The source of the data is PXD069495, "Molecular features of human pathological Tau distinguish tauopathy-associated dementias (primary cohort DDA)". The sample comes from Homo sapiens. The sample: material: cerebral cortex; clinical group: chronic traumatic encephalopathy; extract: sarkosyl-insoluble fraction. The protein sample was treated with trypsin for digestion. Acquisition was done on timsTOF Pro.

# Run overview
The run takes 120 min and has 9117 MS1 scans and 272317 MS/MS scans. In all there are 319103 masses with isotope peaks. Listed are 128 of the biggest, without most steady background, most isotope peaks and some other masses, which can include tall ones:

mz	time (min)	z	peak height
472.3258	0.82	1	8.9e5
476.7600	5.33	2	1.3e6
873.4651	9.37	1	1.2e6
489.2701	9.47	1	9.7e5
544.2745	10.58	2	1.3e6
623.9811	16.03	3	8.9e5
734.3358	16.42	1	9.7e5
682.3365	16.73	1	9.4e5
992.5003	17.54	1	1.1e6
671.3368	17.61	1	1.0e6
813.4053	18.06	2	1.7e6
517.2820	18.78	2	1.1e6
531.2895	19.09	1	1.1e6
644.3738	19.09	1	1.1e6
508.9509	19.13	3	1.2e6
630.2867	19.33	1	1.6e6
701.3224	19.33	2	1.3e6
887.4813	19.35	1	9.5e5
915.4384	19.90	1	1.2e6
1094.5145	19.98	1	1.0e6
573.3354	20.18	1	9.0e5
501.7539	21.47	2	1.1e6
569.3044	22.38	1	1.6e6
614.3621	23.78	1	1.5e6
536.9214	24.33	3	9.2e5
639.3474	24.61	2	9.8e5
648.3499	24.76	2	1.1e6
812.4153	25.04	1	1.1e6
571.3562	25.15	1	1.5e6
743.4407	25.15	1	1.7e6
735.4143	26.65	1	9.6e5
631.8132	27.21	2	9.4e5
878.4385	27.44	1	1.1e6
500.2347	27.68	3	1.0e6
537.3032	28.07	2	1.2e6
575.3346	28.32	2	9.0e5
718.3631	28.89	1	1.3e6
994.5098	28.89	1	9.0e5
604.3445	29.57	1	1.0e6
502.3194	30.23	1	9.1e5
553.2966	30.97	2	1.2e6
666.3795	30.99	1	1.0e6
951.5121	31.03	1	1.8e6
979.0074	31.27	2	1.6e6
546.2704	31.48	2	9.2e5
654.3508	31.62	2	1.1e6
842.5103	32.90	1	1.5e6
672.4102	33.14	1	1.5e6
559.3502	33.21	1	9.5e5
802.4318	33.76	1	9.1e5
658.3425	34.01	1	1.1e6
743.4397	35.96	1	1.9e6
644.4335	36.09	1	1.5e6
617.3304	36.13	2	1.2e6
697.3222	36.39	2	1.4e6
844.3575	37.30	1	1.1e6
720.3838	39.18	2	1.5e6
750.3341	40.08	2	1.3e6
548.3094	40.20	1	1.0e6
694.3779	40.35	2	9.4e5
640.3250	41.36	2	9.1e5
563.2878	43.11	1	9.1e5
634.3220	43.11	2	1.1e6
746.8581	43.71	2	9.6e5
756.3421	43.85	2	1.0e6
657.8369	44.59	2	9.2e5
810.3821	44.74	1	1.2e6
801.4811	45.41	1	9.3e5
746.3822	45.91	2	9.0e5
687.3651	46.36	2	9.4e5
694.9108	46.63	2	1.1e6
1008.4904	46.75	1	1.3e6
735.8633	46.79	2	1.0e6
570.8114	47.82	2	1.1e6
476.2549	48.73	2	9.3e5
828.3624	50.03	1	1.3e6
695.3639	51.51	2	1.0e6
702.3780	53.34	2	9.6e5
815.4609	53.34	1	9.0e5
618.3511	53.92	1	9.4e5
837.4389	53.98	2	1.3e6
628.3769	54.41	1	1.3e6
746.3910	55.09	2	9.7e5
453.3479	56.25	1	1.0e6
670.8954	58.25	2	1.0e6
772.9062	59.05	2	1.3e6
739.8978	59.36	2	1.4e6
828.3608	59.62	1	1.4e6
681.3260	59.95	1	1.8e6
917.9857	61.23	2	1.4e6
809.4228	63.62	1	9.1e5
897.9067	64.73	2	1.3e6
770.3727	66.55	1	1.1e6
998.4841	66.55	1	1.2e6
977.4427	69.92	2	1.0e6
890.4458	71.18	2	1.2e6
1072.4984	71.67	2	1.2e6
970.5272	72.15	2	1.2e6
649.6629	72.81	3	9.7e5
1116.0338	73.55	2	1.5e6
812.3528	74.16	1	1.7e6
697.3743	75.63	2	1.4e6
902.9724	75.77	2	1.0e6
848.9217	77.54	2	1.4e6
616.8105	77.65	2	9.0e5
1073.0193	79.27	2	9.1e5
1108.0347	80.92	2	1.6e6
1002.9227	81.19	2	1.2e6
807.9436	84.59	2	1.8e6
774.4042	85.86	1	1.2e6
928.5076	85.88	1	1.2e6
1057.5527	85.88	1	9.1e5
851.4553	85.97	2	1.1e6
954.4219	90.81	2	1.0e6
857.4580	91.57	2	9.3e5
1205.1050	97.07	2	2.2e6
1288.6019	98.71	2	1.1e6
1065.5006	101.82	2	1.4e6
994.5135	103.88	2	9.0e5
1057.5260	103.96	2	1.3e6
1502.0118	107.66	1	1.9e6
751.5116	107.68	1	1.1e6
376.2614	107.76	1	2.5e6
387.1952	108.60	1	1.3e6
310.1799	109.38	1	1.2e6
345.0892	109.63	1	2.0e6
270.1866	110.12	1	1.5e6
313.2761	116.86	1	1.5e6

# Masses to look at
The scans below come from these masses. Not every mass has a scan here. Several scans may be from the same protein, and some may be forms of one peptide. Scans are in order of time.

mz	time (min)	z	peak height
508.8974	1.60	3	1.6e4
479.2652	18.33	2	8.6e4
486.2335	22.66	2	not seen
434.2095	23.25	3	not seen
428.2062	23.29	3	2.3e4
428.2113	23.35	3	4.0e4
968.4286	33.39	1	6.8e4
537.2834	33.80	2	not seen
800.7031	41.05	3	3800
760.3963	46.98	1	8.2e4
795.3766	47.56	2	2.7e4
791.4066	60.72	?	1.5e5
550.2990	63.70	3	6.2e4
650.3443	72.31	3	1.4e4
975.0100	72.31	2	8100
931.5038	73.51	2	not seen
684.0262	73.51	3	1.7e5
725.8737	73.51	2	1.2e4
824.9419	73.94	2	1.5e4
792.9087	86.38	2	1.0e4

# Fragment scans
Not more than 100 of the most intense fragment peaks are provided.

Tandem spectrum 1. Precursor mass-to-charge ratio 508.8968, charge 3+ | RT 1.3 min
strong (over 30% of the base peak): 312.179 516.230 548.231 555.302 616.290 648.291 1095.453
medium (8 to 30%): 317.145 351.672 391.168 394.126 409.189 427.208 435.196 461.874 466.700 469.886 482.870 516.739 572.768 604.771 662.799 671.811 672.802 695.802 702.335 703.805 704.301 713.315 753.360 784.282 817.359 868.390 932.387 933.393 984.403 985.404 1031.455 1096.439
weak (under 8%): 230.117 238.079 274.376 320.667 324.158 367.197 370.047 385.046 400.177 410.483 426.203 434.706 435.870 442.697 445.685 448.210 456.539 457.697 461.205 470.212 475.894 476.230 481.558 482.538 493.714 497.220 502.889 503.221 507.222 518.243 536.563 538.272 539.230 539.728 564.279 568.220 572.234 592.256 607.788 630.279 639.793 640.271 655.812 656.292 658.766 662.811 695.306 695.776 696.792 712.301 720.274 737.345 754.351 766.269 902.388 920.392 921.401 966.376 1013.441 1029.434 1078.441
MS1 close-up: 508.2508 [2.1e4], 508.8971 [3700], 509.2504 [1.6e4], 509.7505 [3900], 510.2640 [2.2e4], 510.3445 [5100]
Top hit: TQSIYDDM[+15.9949]KN[+0.9840]HR (0.99)
Protein: Excitatory amino acid transporter 2 (SLC1A2, P43004)
Fragment annotation: 648.291: y10^2, 548.231: y8^2, 312.179: y2, 616.290: y10-CH4SO^2, 1095.453: y8, 555.302: y4, 516.230: y8-CH4SO^2, 704.301: y11-NH3^2 iso1, 466.700: y7^2, 933.393: y7 iso1, 703.805: y11-NH3^2, 932.387: y7, 1031.455: y8-CH4SO, 427.208: y3, 604.771: y9^2, 817.359: y6, 868.390: y7-CH4SO, 702.335: y5, 409.189: y6^2, 351.672: y5^2, 394.126: internal YDD, 317.145: b3, 391.168: internal DM[+15.9949]K, 400.177: y6-H2O^2, 457.697: y7-H2O^2, 230.117: b2, 539.230: y8-H2O^2, 1078.441: y8-NH3, 503.221: precursor-NH3^3, 538.272: y4-NH3, 502.889: precursor-H2O^3

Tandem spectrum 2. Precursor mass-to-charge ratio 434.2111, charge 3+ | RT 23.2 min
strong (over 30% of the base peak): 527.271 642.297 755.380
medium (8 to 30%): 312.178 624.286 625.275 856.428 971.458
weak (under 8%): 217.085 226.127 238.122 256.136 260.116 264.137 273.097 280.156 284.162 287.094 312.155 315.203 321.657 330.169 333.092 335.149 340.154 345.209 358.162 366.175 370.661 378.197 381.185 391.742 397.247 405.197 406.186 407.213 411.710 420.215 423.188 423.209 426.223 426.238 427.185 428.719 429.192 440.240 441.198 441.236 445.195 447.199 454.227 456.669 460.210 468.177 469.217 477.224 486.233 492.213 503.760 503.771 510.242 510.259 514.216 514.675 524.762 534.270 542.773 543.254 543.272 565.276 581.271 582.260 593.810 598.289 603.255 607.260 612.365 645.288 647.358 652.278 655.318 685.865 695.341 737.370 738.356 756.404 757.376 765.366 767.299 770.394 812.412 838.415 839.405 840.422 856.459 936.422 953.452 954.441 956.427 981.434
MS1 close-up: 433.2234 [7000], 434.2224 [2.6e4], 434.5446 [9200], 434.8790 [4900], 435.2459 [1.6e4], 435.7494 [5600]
Top hit: SELDTIDSQHR (0.99)
Protein: Excitatory amino acid transporter 2 (SLC1A2, P43004)
Fragment annotation: 642.297: y5, 527.271: y4, 755.380: y6, 856.428: y7, 971.458: y8, 625.275: y5-NH3, 312.178: y2, 624.286: y5-H2O, 954.441: y8-NH3, 330.169: b3, 440.240: y3, 486.233: y8^2, 738.356: y6-NH3, 378.197: y6^2, 312.155: b3-H2O, 423.209: y3-NH3, 510.242: y4-NH3, 953.452: y8-H2O, 445.195: b4, 217.085: b2, 737.370: y6-H2O, 358.162: internal ELD, 838.415: y7-H2O, 428.719: y7^2, 543.272: y9^2 iso1, 340.154: internal ELD-H2O, 321.657: y5^2, 542.773: y9^2, 427.185: b4-H2O, 598.289: y10-H2O^2, 839.405: y7-NH3, 477.224: y8-H2O^2, 264.137: y4^2

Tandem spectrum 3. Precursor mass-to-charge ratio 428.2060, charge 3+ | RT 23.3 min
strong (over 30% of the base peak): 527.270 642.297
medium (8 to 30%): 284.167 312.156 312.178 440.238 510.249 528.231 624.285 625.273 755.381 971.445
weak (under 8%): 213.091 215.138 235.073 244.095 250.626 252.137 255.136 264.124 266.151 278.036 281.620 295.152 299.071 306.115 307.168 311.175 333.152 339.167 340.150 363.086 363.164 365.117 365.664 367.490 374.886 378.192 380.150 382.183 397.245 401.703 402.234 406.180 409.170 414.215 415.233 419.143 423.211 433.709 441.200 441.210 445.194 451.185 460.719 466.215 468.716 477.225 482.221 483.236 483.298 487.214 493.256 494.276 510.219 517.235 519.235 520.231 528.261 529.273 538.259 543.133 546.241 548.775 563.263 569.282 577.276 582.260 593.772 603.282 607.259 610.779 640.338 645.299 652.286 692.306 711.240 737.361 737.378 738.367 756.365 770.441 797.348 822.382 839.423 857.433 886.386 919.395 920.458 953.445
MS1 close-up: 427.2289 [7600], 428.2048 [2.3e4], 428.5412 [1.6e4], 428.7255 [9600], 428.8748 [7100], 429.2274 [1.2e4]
Compared with scan 2, the neutral mass is about 18.02 Da lighter. The peaks in common include that scan's b4, y2, y3, y4, y5, y6 and y6^2. Moved by the same mass, divided by the ion's charge: that scan's y8 to 953.445, y8^2 to 477.225.
Top hit: SELDT[-18.0106]IDSQHR (0.60); else SELD[-18.0106]TIDSQHR (0.15); else S[-18.0106]ELDTIDSQHR (0.05); else SE[-18.0106]LDTIDSQHR (0.05)
The peaks do not settle the modification site.
Protein: Excitatory amino acid transporter 2 (SLC1A2, P43004)
Fragment annotation (first sequence): 642.297: y5, 527.270: y4, 624.285: y5-H2O, 755.381: y6, 312.156: b3-H2O, 625.273: y5-NH3, 510.249: y4-NH3, 440.238: y3, 528.231: b5, 312.178: y2, 510.219: b5-H2O, 441.200: internal ELDT[-18.0106], 423.211: y3-NH3, 953.445: y8, 546.241: b10-NH3^2, 477.225: y8^2, 445.194: b4, 468.716: y8-NH3^2, 295.152: y2-NH3, 378.192: y6^2, 255.136: y4-H2O^2

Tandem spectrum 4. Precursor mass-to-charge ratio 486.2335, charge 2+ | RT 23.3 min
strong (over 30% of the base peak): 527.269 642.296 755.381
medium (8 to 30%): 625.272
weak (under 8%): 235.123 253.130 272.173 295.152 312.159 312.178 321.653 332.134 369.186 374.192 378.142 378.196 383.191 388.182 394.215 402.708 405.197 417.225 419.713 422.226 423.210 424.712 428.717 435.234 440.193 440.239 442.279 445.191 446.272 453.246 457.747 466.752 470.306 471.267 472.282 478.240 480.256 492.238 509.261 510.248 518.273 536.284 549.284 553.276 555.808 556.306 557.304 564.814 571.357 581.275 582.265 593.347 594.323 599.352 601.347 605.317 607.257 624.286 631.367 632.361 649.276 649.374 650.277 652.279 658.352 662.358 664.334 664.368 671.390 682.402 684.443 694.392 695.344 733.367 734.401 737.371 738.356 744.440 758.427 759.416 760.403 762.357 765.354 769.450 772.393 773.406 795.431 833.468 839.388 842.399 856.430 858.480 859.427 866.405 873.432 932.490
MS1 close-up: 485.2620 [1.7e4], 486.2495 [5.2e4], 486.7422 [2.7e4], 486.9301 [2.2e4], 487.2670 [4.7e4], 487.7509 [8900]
Against scan 2, this peptide measures about 329.16 Da lighter. Shared peaks include that scan's y3, y4, y5, y5^2, y6, y6^2, y7 and y7^2.
Top hit: DTIDSQHR (0.99)
Protein: Excitatory amino acid transporter 2 (SLC1A2, P43004)
Fragment annotation: 642.296: y5, 527.269: y4, 755.381: y6, 625.272: y5-NH3, 624.286: y5-H2O, 312.178: y2, 510.248: y4-NH3, 312.159: b3-H2O, 378.196: y6^2, 423.210: y3-NH3, 440.239: y3, 738.356: y6-NH3, 321.653: y5^2, 509.261: y4-H2O, 737.371: y6-H2O, 369.186: y6-H2O^2, 295.152: y2-NH3, 428.717: y7^2, 445.191: b4, 856.430: y7, 422.226: y3-H2O, 419.713: y7-H2O^2

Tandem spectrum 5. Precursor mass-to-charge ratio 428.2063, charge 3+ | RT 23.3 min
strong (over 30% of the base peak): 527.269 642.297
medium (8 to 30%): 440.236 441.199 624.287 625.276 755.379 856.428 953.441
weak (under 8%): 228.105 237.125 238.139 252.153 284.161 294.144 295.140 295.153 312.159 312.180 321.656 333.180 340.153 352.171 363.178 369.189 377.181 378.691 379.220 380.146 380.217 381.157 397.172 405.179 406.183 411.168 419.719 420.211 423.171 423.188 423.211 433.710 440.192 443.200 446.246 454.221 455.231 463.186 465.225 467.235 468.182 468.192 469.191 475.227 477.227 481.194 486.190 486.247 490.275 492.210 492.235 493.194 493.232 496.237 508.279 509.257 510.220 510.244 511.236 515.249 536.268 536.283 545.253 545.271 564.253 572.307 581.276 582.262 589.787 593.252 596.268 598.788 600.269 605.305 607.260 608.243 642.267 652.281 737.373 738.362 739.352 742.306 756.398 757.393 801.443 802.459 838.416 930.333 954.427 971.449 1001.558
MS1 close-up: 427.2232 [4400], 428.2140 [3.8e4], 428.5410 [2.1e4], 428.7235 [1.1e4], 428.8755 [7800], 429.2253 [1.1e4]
Top hit: SELD[-18.0106]TIDSQHR (0.25); else S[-18.0106]ELDTIDSQHR (0.25); else SELDT[-18.0106]IDSQHR (0.20); else SE[-18.0106]LDTIDSQHR (0.20)
The peaks do not settle the modification site.
Protein: Excitatory amino acid transporter 2 (SLC1A2, P43004)
Fragment annotation (first sequence): 642.297: y5, 527.269: y4, 625.276: y5-NH3, 755.379: y6, 441.199: internal ELD[-18.0106]T, 624.287: y5-H2O, 856.428: y7, 953.441: y8, 440.236: y3, 312.180: y2, 295.153: y2-NH3, 312.159: b3-H2O, 510.244: y4-NH3, 971.449: b9, 423.211: y3-NH3, 510.220: b5-H2O, 477.227: y8^2, 420.211: y7-NH3^2, 737.373: y6-H2O, 340.153: internal ELD[-18.0106], 838.416: y7-H2O, 509.257: y4-H2O, 468.182: internal DSQH, 589.787: y10-NH3^2, 738.362: y6-NH3, 369.189: y6-H2O^2, 419.719: y7-H2O^2, 321.656: y5^2

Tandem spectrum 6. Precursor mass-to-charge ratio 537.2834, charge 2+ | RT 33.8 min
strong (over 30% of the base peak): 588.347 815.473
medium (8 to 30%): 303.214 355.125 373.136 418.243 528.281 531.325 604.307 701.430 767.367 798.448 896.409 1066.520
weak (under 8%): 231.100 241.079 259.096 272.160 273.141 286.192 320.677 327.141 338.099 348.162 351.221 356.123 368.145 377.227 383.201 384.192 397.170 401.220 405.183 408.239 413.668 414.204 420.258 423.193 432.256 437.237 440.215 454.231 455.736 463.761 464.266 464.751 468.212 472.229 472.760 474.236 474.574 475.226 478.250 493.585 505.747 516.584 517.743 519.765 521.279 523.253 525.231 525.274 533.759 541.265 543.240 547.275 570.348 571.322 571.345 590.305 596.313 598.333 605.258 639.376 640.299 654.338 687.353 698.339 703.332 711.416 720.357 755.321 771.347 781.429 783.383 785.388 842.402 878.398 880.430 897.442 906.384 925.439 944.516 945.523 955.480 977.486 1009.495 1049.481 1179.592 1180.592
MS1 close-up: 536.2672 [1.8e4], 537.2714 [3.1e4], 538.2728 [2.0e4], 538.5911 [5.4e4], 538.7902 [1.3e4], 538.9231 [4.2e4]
Top hit: EENLGIDKR (0.99)
Protein: Excitatory amino acid transporter 2 (SLC1A2, P43004)
Fragment annotation: 588.347: y5, 815.473: y7, 303.214: y2, 701.430: y6, 528.281: precursor-H2O^2, 355.125: b3-H2O, 418.243: y3, 373.136: b3, 531.325: y4, 798.448: y7-NH3, 468.212: b4-H2O, 351.221: y6^2, 571.322: y5-NH3, 259.096: b2, 408.239: y7^2, 472.760: y8^2, 525.231: b5-H2O, 401.220: y3-NH3, 231.100: a2, 543.240: b5, 463.761: y8-H2O^2, 771.347: b7, 241.079: b2-H2O, 944.516: y8, 286.192: y2-NH3

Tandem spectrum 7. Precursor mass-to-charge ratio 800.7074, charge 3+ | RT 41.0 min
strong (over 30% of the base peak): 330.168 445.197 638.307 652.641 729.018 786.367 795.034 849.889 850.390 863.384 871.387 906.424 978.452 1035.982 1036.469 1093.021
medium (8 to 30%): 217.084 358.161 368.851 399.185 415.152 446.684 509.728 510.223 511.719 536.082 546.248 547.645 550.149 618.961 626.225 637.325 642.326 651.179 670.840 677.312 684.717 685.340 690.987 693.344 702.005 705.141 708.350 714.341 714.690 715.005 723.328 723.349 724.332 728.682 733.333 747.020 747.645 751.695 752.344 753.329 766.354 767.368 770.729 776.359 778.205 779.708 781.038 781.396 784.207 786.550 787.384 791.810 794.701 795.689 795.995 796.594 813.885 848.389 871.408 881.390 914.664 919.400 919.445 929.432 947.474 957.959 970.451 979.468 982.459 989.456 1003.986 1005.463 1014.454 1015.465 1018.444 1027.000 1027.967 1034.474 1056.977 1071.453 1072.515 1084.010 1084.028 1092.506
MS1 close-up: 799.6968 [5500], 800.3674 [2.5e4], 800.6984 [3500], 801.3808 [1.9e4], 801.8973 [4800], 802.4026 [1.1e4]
Relative to scan 2, this peptide measures about 1099.49 Da heavier. Shared peaks include that scan's b2, b3 and b4. Shifted by that mass, divided by the ion's charge: that scan's y4^2 to 813.885 (y13^2 here), y5^2 to 871.387 (y14^2 here), y7^2 to 978.452 (y16^2 here), y8^2 to 1035.982 (y17^2 here), y9^2 to 1092.506 (y18^2 here).
Top hit: SELDTIDSQ[+0.9840]HRVHEDIEM[+15.9949]TK (0.60); else SELDTIDSQHR[+0.9840]VHEDIEM[+15.9949]TK (0.30)
The peaks do not settle the modification site.
Protein: Excitatory amino acid transporter 2 (SLC1A2, P43004)
Fragment annotation (first sequence): 795.034: precursor-NH3^3, 871.387: y14^2, 729.018: y18^3 iso1, 1035.982: y17^2, 863.384: y7-H2O, 330.168: b3, 978.452: y16^2, 445.197: b4, 546.248: b5, 881.390: y7, 794.701: precursor-H2O^3, 813.885: y13^2, 1092.506: y18^2, 728.682: y18^3, 358.161: internal ELD, 217.084: b2, 509.728: y8^2, 690.987: y17^3, 1018.444: y8, 1084.010: y18-NH3^2, 752.344: y6, 637.325: y5

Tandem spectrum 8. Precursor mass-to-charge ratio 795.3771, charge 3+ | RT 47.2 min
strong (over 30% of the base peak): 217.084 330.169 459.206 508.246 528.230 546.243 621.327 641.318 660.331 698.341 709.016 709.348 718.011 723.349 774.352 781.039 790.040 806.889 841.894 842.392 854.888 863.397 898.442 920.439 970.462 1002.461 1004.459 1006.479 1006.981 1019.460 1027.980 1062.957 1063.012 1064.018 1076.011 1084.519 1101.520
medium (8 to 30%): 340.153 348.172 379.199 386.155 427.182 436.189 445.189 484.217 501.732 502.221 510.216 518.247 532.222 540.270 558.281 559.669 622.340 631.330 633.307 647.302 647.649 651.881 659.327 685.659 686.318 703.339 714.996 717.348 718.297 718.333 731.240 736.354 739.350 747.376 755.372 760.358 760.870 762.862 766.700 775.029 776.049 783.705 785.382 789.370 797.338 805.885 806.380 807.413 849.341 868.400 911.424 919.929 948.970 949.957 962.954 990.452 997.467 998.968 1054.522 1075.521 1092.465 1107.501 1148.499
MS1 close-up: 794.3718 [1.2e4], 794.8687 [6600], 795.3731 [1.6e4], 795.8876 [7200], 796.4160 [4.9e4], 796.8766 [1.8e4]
Compared with scan 2, this peptide measures about 1083.50 Da heavier. The peaks in common include that scan's b2, b3 and b4. Shifted by that mass, divided by the ion's charge: that scan's y4^2 to 805.885 (y13^2 here), y5^2 to 863.397 (y14^2 here), y6^2 to 919.929 (y15^2 here), y7^2 to 970.462 (y16^2 here), y8^2 to 1027.980 (y17^2 here).
Top hit: SELDTIDSQHR[+0.9840]VHEDIEMTK (0.90)
Protein: Excitatory amino acid transporter 2 (SLC1A2, P43004)
Fragment annotation: 723.349: y18^3, 528.230: b5-H2O, 546.243: b5, 1027.980: y17^2, 1084.519: y18^2, 863.397: y14^2, 970.462: y16^2, 330.169: b3, 641.318: b6-H2O, 1076.011: y18-NH3^2, 621.327: y5, 508.246: y4, 1101.520: y9, 1019.460: y17-NH3^2, 1002.461: y8, 459.206: internal ELDT, 698.341: y11^2, 854.888: y14-NH3^2, 774.352: b7, 217.084: b2, 659.327: b6, 806.380: y13^2 iso1, 718.333: y6-H2O, 919.929: y15^2, 379.199: y3, 445.189: b4, 760.358: b13^2, 789.370: precursor-H2O^3, 427.182: b4-H2O, 736.354: y6, 805.885: y13^2, 518.247: a5, 1075.521: y18-H2O^2, 911.424: y15-NH3^2, 631.330: a6, 501.732: y8^2

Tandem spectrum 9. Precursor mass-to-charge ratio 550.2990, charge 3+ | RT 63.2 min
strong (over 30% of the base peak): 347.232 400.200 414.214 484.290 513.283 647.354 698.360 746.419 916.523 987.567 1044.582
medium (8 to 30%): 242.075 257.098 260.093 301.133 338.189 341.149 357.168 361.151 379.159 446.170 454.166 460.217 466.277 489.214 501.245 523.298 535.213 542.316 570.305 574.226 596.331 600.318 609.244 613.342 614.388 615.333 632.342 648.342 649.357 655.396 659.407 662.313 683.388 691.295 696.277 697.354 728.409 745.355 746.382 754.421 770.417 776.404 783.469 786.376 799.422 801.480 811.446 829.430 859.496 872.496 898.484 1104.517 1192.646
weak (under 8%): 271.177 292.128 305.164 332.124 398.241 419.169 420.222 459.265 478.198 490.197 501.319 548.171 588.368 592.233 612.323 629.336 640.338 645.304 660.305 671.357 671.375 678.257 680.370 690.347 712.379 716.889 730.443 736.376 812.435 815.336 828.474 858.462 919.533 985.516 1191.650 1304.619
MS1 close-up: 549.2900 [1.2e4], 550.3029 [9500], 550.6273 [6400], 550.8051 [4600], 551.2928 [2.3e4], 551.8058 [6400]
Top hit: VVGDSFGAGIVYHLSK (0.99)
Protein: Excitatory amino acid transporter 2 (SLC1A2, P43004)
Fragment annotation: 647.354: y5, 746.419: y6, 916.523: y8, 1044.582: y10, 484.290: y4, 987.567: y9, 347.232: y3, 400.200: internal VYH, 414.214: internal YHL, 513.283: internal IVYH, 501.245: internal YHLS, 728.409: y6-H2O, 466.277: y4-H2O, 859.496: y7, 596.331: y11^2, 662.313: b7, 697.354: y13^2, 629.336: y5-H2O, 1191.650: y11, 292.128: internal SFG

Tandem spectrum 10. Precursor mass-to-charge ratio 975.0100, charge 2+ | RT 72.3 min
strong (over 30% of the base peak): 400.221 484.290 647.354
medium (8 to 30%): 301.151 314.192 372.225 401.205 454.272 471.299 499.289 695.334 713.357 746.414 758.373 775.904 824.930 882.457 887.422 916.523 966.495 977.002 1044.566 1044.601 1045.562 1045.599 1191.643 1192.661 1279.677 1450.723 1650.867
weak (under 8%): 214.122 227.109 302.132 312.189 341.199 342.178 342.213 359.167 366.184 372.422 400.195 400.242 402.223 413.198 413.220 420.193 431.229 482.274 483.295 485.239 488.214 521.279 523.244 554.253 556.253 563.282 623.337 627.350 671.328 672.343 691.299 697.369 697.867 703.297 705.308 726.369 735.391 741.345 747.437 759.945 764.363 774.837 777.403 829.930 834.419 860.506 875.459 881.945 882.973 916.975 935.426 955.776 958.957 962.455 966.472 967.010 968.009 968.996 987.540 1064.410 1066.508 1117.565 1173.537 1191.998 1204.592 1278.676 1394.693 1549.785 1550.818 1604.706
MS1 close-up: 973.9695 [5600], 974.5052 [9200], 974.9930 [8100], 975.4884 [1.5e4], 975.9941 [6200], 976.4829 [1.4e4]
Relative to scan 9, this peptide measures about 300.13 Da heavier. Shared peaks include scan 9's y4, y5, y6, y8, y10, y11 and y13^2. Moved by the same mass: scan 9's b7 to 962.455 (b10 here).
Top hit: SVNVVGDSFGAGIVYHLSK (0.99)
Protein: Excitatory amino acid transporter 2 (SLC1A2, P43004)
Fragment annotation: 400.221: b4, 647.354: y5, 484.290: y4, 1450.723: y14, 916.523: y8, 746.414: y6, 372.225: a4, 301.151: b3, 1191.643: y11, 1045.599: y10 iso1, 499.289: b5, 1044.601: y10, 824.930: y16^2, 887.422: b9-H2O, 966.495: precursor-NH3^2, 758.373: b8, 1279.677: y12 iso1, 1278.676: y12, 1549.785: y15, 671.328: b7, 697.867: y13^2 iso1, 697.369: y13^2, 962.455: b10, 881.945: y17^2, 741.345: b8-NH3, 400.195: internal VYH

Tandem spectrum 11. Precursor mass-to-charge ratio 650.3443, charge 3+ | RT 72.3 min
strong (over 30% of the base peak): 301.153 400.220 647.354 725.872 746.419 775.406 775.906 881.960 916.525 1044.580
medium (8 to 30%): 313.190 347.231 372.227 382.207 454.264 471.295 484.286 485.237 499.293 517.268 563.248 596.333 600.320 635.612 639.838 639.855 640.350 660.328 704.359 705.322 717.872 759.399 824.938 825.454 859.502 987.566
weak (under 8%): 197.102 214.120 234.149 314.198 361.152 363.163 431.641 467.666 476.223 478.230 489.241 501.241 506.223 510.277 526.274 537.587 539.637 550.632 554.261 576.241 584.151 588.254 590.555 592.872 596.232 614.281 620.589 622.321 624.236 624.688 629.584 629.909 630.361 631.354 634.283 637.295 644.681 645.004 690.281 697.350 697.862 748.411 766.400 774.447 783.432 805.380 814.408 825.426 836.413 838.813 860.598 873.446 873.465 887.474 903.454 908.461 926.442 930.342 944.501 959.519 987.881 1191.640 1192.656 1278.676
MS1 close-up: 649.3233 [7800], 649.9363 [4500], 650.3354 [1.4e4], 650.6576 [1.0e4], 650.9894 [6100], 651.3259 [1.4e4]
The same neutral mass as scan 10, in a different charge state and at about the same time. Shared peaks include that scan's y5, y6, y8, y10, y11, y12, y16^2 and y17^2.
Top hit: SVNVVGDSFGAGIVYHLSK (0.99)
Protein: Excitatory amino acid transporter 2 (SLC1A2, P43004)
Fragment annotation: 775.906: y15^2 iso1, 725.872: y14^2, 775.406: y15^2, 1044.580: y10, 400.220: b4, 881.960: y17^2, 746.419: y6, 301.153: b3, 916.525: y8, 647.354: y5, 824.938: y16^2, 499.293: b5, 859.502: y7, 372.227: a4, 987.566: y9, 382.207: b4-H2O, 484.286: y4, 471.295: a5, 347.231: y3, 596.333: y11^2, 639.838: y12^2, 214.120: internal VN, 873.446: y17-NH3^2, 766.400: y15-H2O^2, 697.350: y13^2, 1191.640: y11, 1278.676: y12, 234.149: y2

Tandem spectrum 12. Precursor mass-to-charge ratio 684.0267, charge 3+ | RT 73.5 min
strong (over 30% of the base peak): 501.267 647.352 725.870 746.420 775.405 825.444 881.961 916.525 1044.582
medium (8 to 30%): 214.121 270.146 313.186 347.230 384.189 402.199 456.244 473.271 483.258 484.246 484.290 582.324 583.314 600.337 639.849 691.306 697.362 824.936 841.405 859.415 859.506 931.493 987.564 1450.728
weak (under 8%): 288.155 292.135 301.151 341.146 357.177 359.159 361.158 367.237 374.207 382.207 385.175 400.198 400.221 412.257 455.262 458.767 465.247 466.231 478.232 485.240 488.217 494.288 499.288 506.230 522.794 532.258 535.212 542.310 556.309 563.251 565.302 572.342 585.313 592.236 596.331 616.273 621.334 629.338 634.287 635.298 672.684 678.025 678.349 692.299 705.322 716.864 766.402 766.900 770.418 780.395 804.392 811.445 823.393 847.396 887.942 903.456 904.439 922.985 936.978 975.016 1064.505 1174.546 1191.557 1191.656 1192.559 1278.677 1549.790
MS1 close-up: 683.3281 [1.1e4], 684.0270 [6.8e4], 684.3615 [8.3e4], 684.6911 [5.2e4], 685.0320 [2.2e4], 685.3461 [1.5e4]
Against scan 11, this peptide measures about 101.05 Da heavier. Shared peaks include that scan's y11^2, y12, y12^2, y13^2, y14^2, y15^2, y16^2 and y17^2. Moved by the same mass: scan 11's b3 to 402.199 (b4 here), b4 to 501.267 (b5 here), b5 to 600.337 (b6 here).
Top hit: TSVNVVGDSFGAGIVYHLSK (0.99)
Protein: Excitatory amino acid transporter 2 (SLC1A2, P43004)
Fragment annotation: 775.405: y15^2, 725.870: y14^2, 746.420: y6, 916.525: y8, 881.961: y17^2, 1044.582: y10, 501.267: b5, 647.352: y5, 825.444: y16^2 iso1, 402.199: b4, 824.936: y16^2, 484.246: b5-NH3, 483.258: b5-H2O, 639.849: y12^2, 931.493: y18^2, 484.290: y4, 473.271: a5, 697.362: y13^2, 987.564: y9, 859.506: y7, 270.146: b3-H2O, 313.186: internal VNV, 600.337: b6, 1450.728: y14, 384.189: b4-H2O, 582.324: b6-H2O, 347.230: y3, 859.415: b9, 583.314: b6-NH3, 841.405: b9-H2O, 766.900: y15-NH3^2, 1278.677: y12, 458.767: y8^2, 1191.656: y11, 766.402: y15-H2O^2, 596.331: y11^2, 400.198: internal VYH, 522.794: y10^2, 385.175: b4-NH3, 400.221: internal SVNV, 629.338: y5-H2O, 412.257: internal VNVV, 922.985: y18-NH3^2, 301.151: internal SVN, 678.349: precursor-NH3^3, 716.864: y14-H2O^2, 494.288: y9^2, 678.025: precursor-H2O^3, 572.342: a6, 621.334: y18^3, 1191.557: b13, 374.207: a4, 1549.790: y15, 975.016: y19^2, 1174.546: b13-NH3, 359.159: internal VGDS, 288.155: b3

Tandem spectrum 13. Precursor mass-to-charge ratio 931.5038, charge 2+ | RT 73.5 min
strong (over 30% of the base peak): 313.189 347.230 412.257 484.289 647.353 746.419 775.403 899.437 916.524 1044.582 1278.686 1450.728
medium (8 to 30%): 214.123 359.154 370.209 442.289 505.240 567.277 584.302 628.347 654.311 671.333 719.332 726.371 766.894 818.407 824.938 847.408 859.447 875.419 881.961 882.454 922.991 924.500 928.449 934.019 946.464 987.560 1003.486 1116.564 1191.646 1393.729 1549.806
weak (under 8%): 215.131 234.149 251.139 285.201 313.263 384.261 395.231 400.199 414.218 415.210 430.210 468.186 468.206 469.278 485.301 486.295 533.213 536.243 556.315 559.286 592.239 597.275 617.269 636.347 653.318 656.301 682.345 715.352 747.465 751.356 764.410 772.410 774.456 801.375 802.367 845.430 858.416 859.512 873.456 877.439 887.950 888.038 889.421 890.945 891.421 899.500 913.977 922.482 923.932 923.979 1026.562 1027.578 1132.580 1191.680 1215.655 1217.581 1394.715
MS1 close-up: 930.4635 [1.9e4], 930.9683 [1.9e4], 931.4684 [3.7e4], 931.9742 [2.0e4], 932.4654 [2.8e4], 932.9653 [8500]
Against scan 10, this peptide measures about 87.01 Da lighter. Recurring here: that scan's y8, y10, y11, y12, y14, y15, y16^2 and y17^2. Shifted by that mass: that scan's b7 to 584.302 (b6 here).
Top hit: VNVVGDSFGAGIVYHLSK (0.99)
Protein: Excitatory amino acid transporter 2 (SLC1A2, P43004)
Fragment annotation: 313.189: b3, 916.524: y8, 1044.582: y10, 1450.728: y14, 647.353: y5, 775.403: y15^2, 746.419: y6, 412.257: b4, 484.289: y4, 347.230: y3, 1278.686: y12, 922.991: precursor-NH3^2, 824.938: y16^2, 1549.806: y15, 1191.646: y11, 987.560: y9, 584.302: b6, 654.311: b7-NH3, 1003.486: b11, 214.123: b2, 946.464: b10, 671.333: b7, 370.209: internal NVVG, 875.419: b9, 1393.729: y13, 567.277: b6-NH3, 881.961: y17^2, 818.407: b8, 1116.564: b12, 766.894: y15-NH3^2, 359.154: internal VGDS, 928.449: b10-H2O, 400.199: internal VYH, 801.375: b8-NH3, 395.231: b4-NH3, 469.278: b5, 922.482: precursor-H2O^2, 899.500: y8-NH3, 653.318: b7-H2O, 234.149: y2, 858.416: b9-NH3, 859.512: y7, 384.261: a4, 1026.562: y10-H2O, 873.456: y17-NH3^2, 1215.655: b13

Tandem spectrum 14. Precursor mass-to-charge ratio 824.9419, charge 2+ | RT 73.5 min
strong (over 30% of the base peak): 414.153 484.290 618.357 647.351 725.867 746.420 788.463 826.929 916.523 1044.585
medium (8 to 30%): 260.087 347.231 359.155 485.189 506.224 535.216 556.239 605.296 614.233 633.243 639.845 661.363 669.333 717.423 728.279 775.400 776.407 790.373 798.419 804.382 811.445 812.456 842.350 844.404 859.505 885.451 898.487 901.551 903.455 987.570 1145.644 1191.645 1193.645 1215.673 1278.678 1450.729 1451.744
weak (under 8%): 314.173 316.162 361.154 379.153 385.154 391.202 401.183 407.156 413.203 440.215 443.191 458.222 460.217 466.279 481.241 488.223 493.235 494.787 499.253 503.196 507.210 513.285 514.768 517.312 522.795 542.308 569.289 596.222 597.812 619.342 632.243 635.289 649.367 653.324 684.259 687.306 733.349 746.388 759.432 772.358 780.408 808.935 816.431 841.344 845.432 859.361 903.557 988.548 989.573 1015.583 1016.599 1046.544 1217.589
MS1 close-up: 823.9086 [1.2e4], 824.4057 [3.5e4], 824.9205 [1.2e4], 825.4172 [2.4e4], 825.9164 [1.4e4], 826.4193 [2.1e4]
Same neutral mass as scan 9, at another charge, but 10 min later. Recurring here: that scan's y4, y5, y6, y7, y8, y9, y10 and y11.
Top hit: VVGDSFGAGIVYHLSK (0.99)
Protein: Excitatory amino acid transporter 2 (SLC1A2, P43004)
Fragment annotation: 1044.585: y10, 746.420: y6, 647.351: y5, 916.523: y8, 725.867: y14^2, 484.290: y4, 1451.744: y14 iso1, 1450.729: y14, 885.451: b10-H2O, 790.373: b9, 1191.645: y11, 1278.678: y12, 260.087: internal GDS, 987.570: y9, 359.155: internal VGDS, 903.455: b10, 775.400: y15^2, 347.231: y3, 605.296: b6, 859.505: y7, 639.845: y12^2, 816.431: precursor-NH3^2, 466.279: y4-H2O, 458.222: b5, 522.795: y10^2, 513.285: internal IVYH, 733.349: b8, 772.358: b9-H2O, 440.215: b5-H2O, 407.156: internal GDSF

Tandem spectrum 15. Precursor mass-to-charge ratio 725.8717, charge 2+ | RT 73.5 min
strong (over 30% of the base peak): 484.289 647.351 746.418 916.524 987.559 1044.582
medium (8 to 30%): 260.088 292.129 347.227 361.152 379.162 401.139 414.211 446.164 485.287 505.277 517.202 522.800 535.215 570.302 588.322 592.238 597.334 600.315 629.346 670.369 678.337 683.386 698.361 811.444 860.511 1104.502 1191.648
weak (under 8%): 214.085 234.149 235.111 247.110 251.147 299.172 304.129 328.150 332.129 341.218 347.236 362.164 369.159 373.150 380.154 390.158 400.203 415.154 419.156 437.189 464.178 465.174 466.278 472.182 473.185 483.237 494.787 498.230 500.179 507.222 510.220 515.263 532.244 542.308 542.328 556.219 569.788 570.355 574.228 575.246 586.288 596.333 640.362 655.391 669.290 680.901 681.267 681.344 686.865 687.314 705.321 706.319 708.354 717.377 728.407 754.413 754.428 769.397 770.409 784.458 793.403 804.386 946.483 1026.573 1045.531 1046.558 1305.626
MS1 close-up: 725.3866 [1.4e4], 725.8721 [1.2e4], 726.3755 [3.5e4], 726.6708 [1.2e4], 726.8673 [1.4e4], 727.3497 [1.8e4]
Relative to scan 14, this peptide measures about 198.14 Da lighter. The peaks in common include scan 14's y4, y5, y6, y8, y9, y10, y10^2 and y11. Shifted by that mass: that scan's b5 to 260.088 (b3 here), b8 to 535.215 (b6 here), b9 to 592.238 (b7 here), b10 to 705.321 (b8 here).
Top hit: GDSFGAGIVYHLSK (0.99)
Protein: Excitatory amino acid transporter 2 (SLC1A2, P43004)
Fragment annotation: 916.524: y8, 1044.582: y10, 746.418: y6, 647.351: y5, 484.289: y4, 987.559: y9, 1191.648: y11, 292.129: internal SFG, 1104.502: b11, 260.088: b3, 485.287: y9-H2O^2, 517.202: b6-H2O, 535.215: b6, 446.164: b5-H2O, 592.238: b7, 629.346: y5-H2O, 522.800: y10^2, 414.211: internal YHL, 347.227: y3, 507.222: a6, 466.278: y4-H2O, 596.333: y11^2, 464.178: b5, 341.218: internal AGIV, 1026.573: y10-H2O, 234.149: y2, 687.314: b8-H2O, 804.386: b9, 299.172: internal GAGI, 728.407: y6-H2O, 705.321: b8, 574.228: b7-H2O

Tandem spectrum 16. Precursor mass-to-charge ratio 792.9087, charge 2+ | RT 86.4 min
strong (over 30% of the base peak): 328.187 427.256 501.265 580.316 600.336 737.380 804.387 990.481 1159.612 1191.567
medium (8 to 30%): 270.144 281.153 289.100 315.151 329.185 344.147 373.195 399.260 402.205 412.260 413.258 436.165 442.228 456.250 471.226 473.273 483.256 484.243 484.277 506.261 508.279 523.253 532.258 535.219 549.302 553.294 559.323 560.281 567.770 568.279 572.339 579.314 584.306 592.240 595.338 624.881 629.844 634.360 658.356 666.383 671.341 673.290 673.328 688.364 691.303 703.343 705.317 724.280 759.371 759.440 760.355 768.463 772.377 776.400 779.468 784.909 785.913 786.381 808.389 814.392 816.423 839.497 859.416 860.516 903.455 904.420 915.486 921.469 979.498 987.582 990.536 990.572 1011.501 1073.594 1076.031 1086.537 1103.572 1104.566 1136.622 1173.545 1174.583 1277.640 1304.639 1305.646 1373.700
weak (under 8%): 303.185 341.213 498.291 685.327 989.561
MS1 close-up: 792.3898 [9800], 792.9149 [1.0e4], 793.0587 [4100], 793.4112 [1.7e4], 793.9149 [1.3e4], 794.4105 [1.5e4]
Compared with scan 12, the neutral mass is about 465.26 Da lighter. The peaks in common include scan 12's b4, b5, b6, b9 and b13. Shifted by that mass: that scan's y10 to 579.314 (y6 here).
Top hit: TSVNVVGDSFGAGIVY (0.99)
Protein: Excitatory amino acid transporter 2 (SLC1A2, P43004)
Fragment annotation: 1191.567: b13, 600.336: b6, 501.265: b5, 473.273: a5, 281.153: y2, 1173.545: b13-H2O, 1305.646: b14 iso1, 859.416: b9, 484.243: b5-NH3, 402.205: b4, 1304.639: b14, 483.256: b5-H2O, 579.314: y6, 572.339: a6, 270.144: b3-H2O, 772.377: b8

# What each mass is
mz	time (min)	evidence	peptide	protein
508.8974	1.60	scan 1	TQSIYDDM[+15.9949]KN[+0.9840]HR	SLC1A2
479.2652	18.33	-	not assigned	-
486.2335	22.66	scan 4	DTIDSQHR	SLC1A2
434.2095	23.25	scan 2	SELDTIDSQHR	SLC1A2
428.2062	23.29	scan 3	SELDT[-18.0106]IDSQHR (site uncertain)	SLC1A2
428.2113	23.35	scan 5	SELD[-18.0106]TIDSQHR (site uncertain)	SLC1A2
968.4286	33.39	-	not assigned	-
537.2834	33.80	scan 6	EENLGIDKR	SLC1A2
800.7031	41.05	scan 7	SELDTIDSQ[+0.9840]HRVHEDIEM[+15.9949]TK (site uncertain)	SLC1A2
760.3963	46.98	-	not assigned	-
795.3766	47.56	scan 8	SELDTIDSQHR[+0.9840]VHEDIEMTK	SLC1A2
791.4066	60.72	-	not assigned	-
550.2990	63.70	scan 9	VVGDSFGAGIVYHLSK	SLC1A2
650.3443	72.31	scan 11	SVNVVGDSFGAGIVYHLSK	SLC1A2
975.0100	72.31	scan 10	SVNVVGDSFGAGIVYHLSK	SLC1A2
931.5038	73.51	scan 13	VNVVGDSFGAGIVYHLSK	SLC1A2
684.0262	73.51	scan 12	TSVNVVGDSFGAGIVYHLSK	SLC1A2
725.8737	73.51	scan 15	GDSFGAGIVYHLSK	SLC1A2
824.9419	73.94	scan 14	VVGDSFGAGIVYHLSK	SLC1A2
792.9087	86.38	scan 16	TSVNVVGDSFGAGIVY	SLC1A2

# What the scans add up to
- Scans 1, 2, 3, 4, 5, 6, 7, 8, 9, 10, 11, 12, 13, 14, 15 and 16: 11 peptides of Excitatory amino acid transporter 2 (SLC1A2, P43004). These scans cover residues 376-384 and 479-530 of its 574 residues.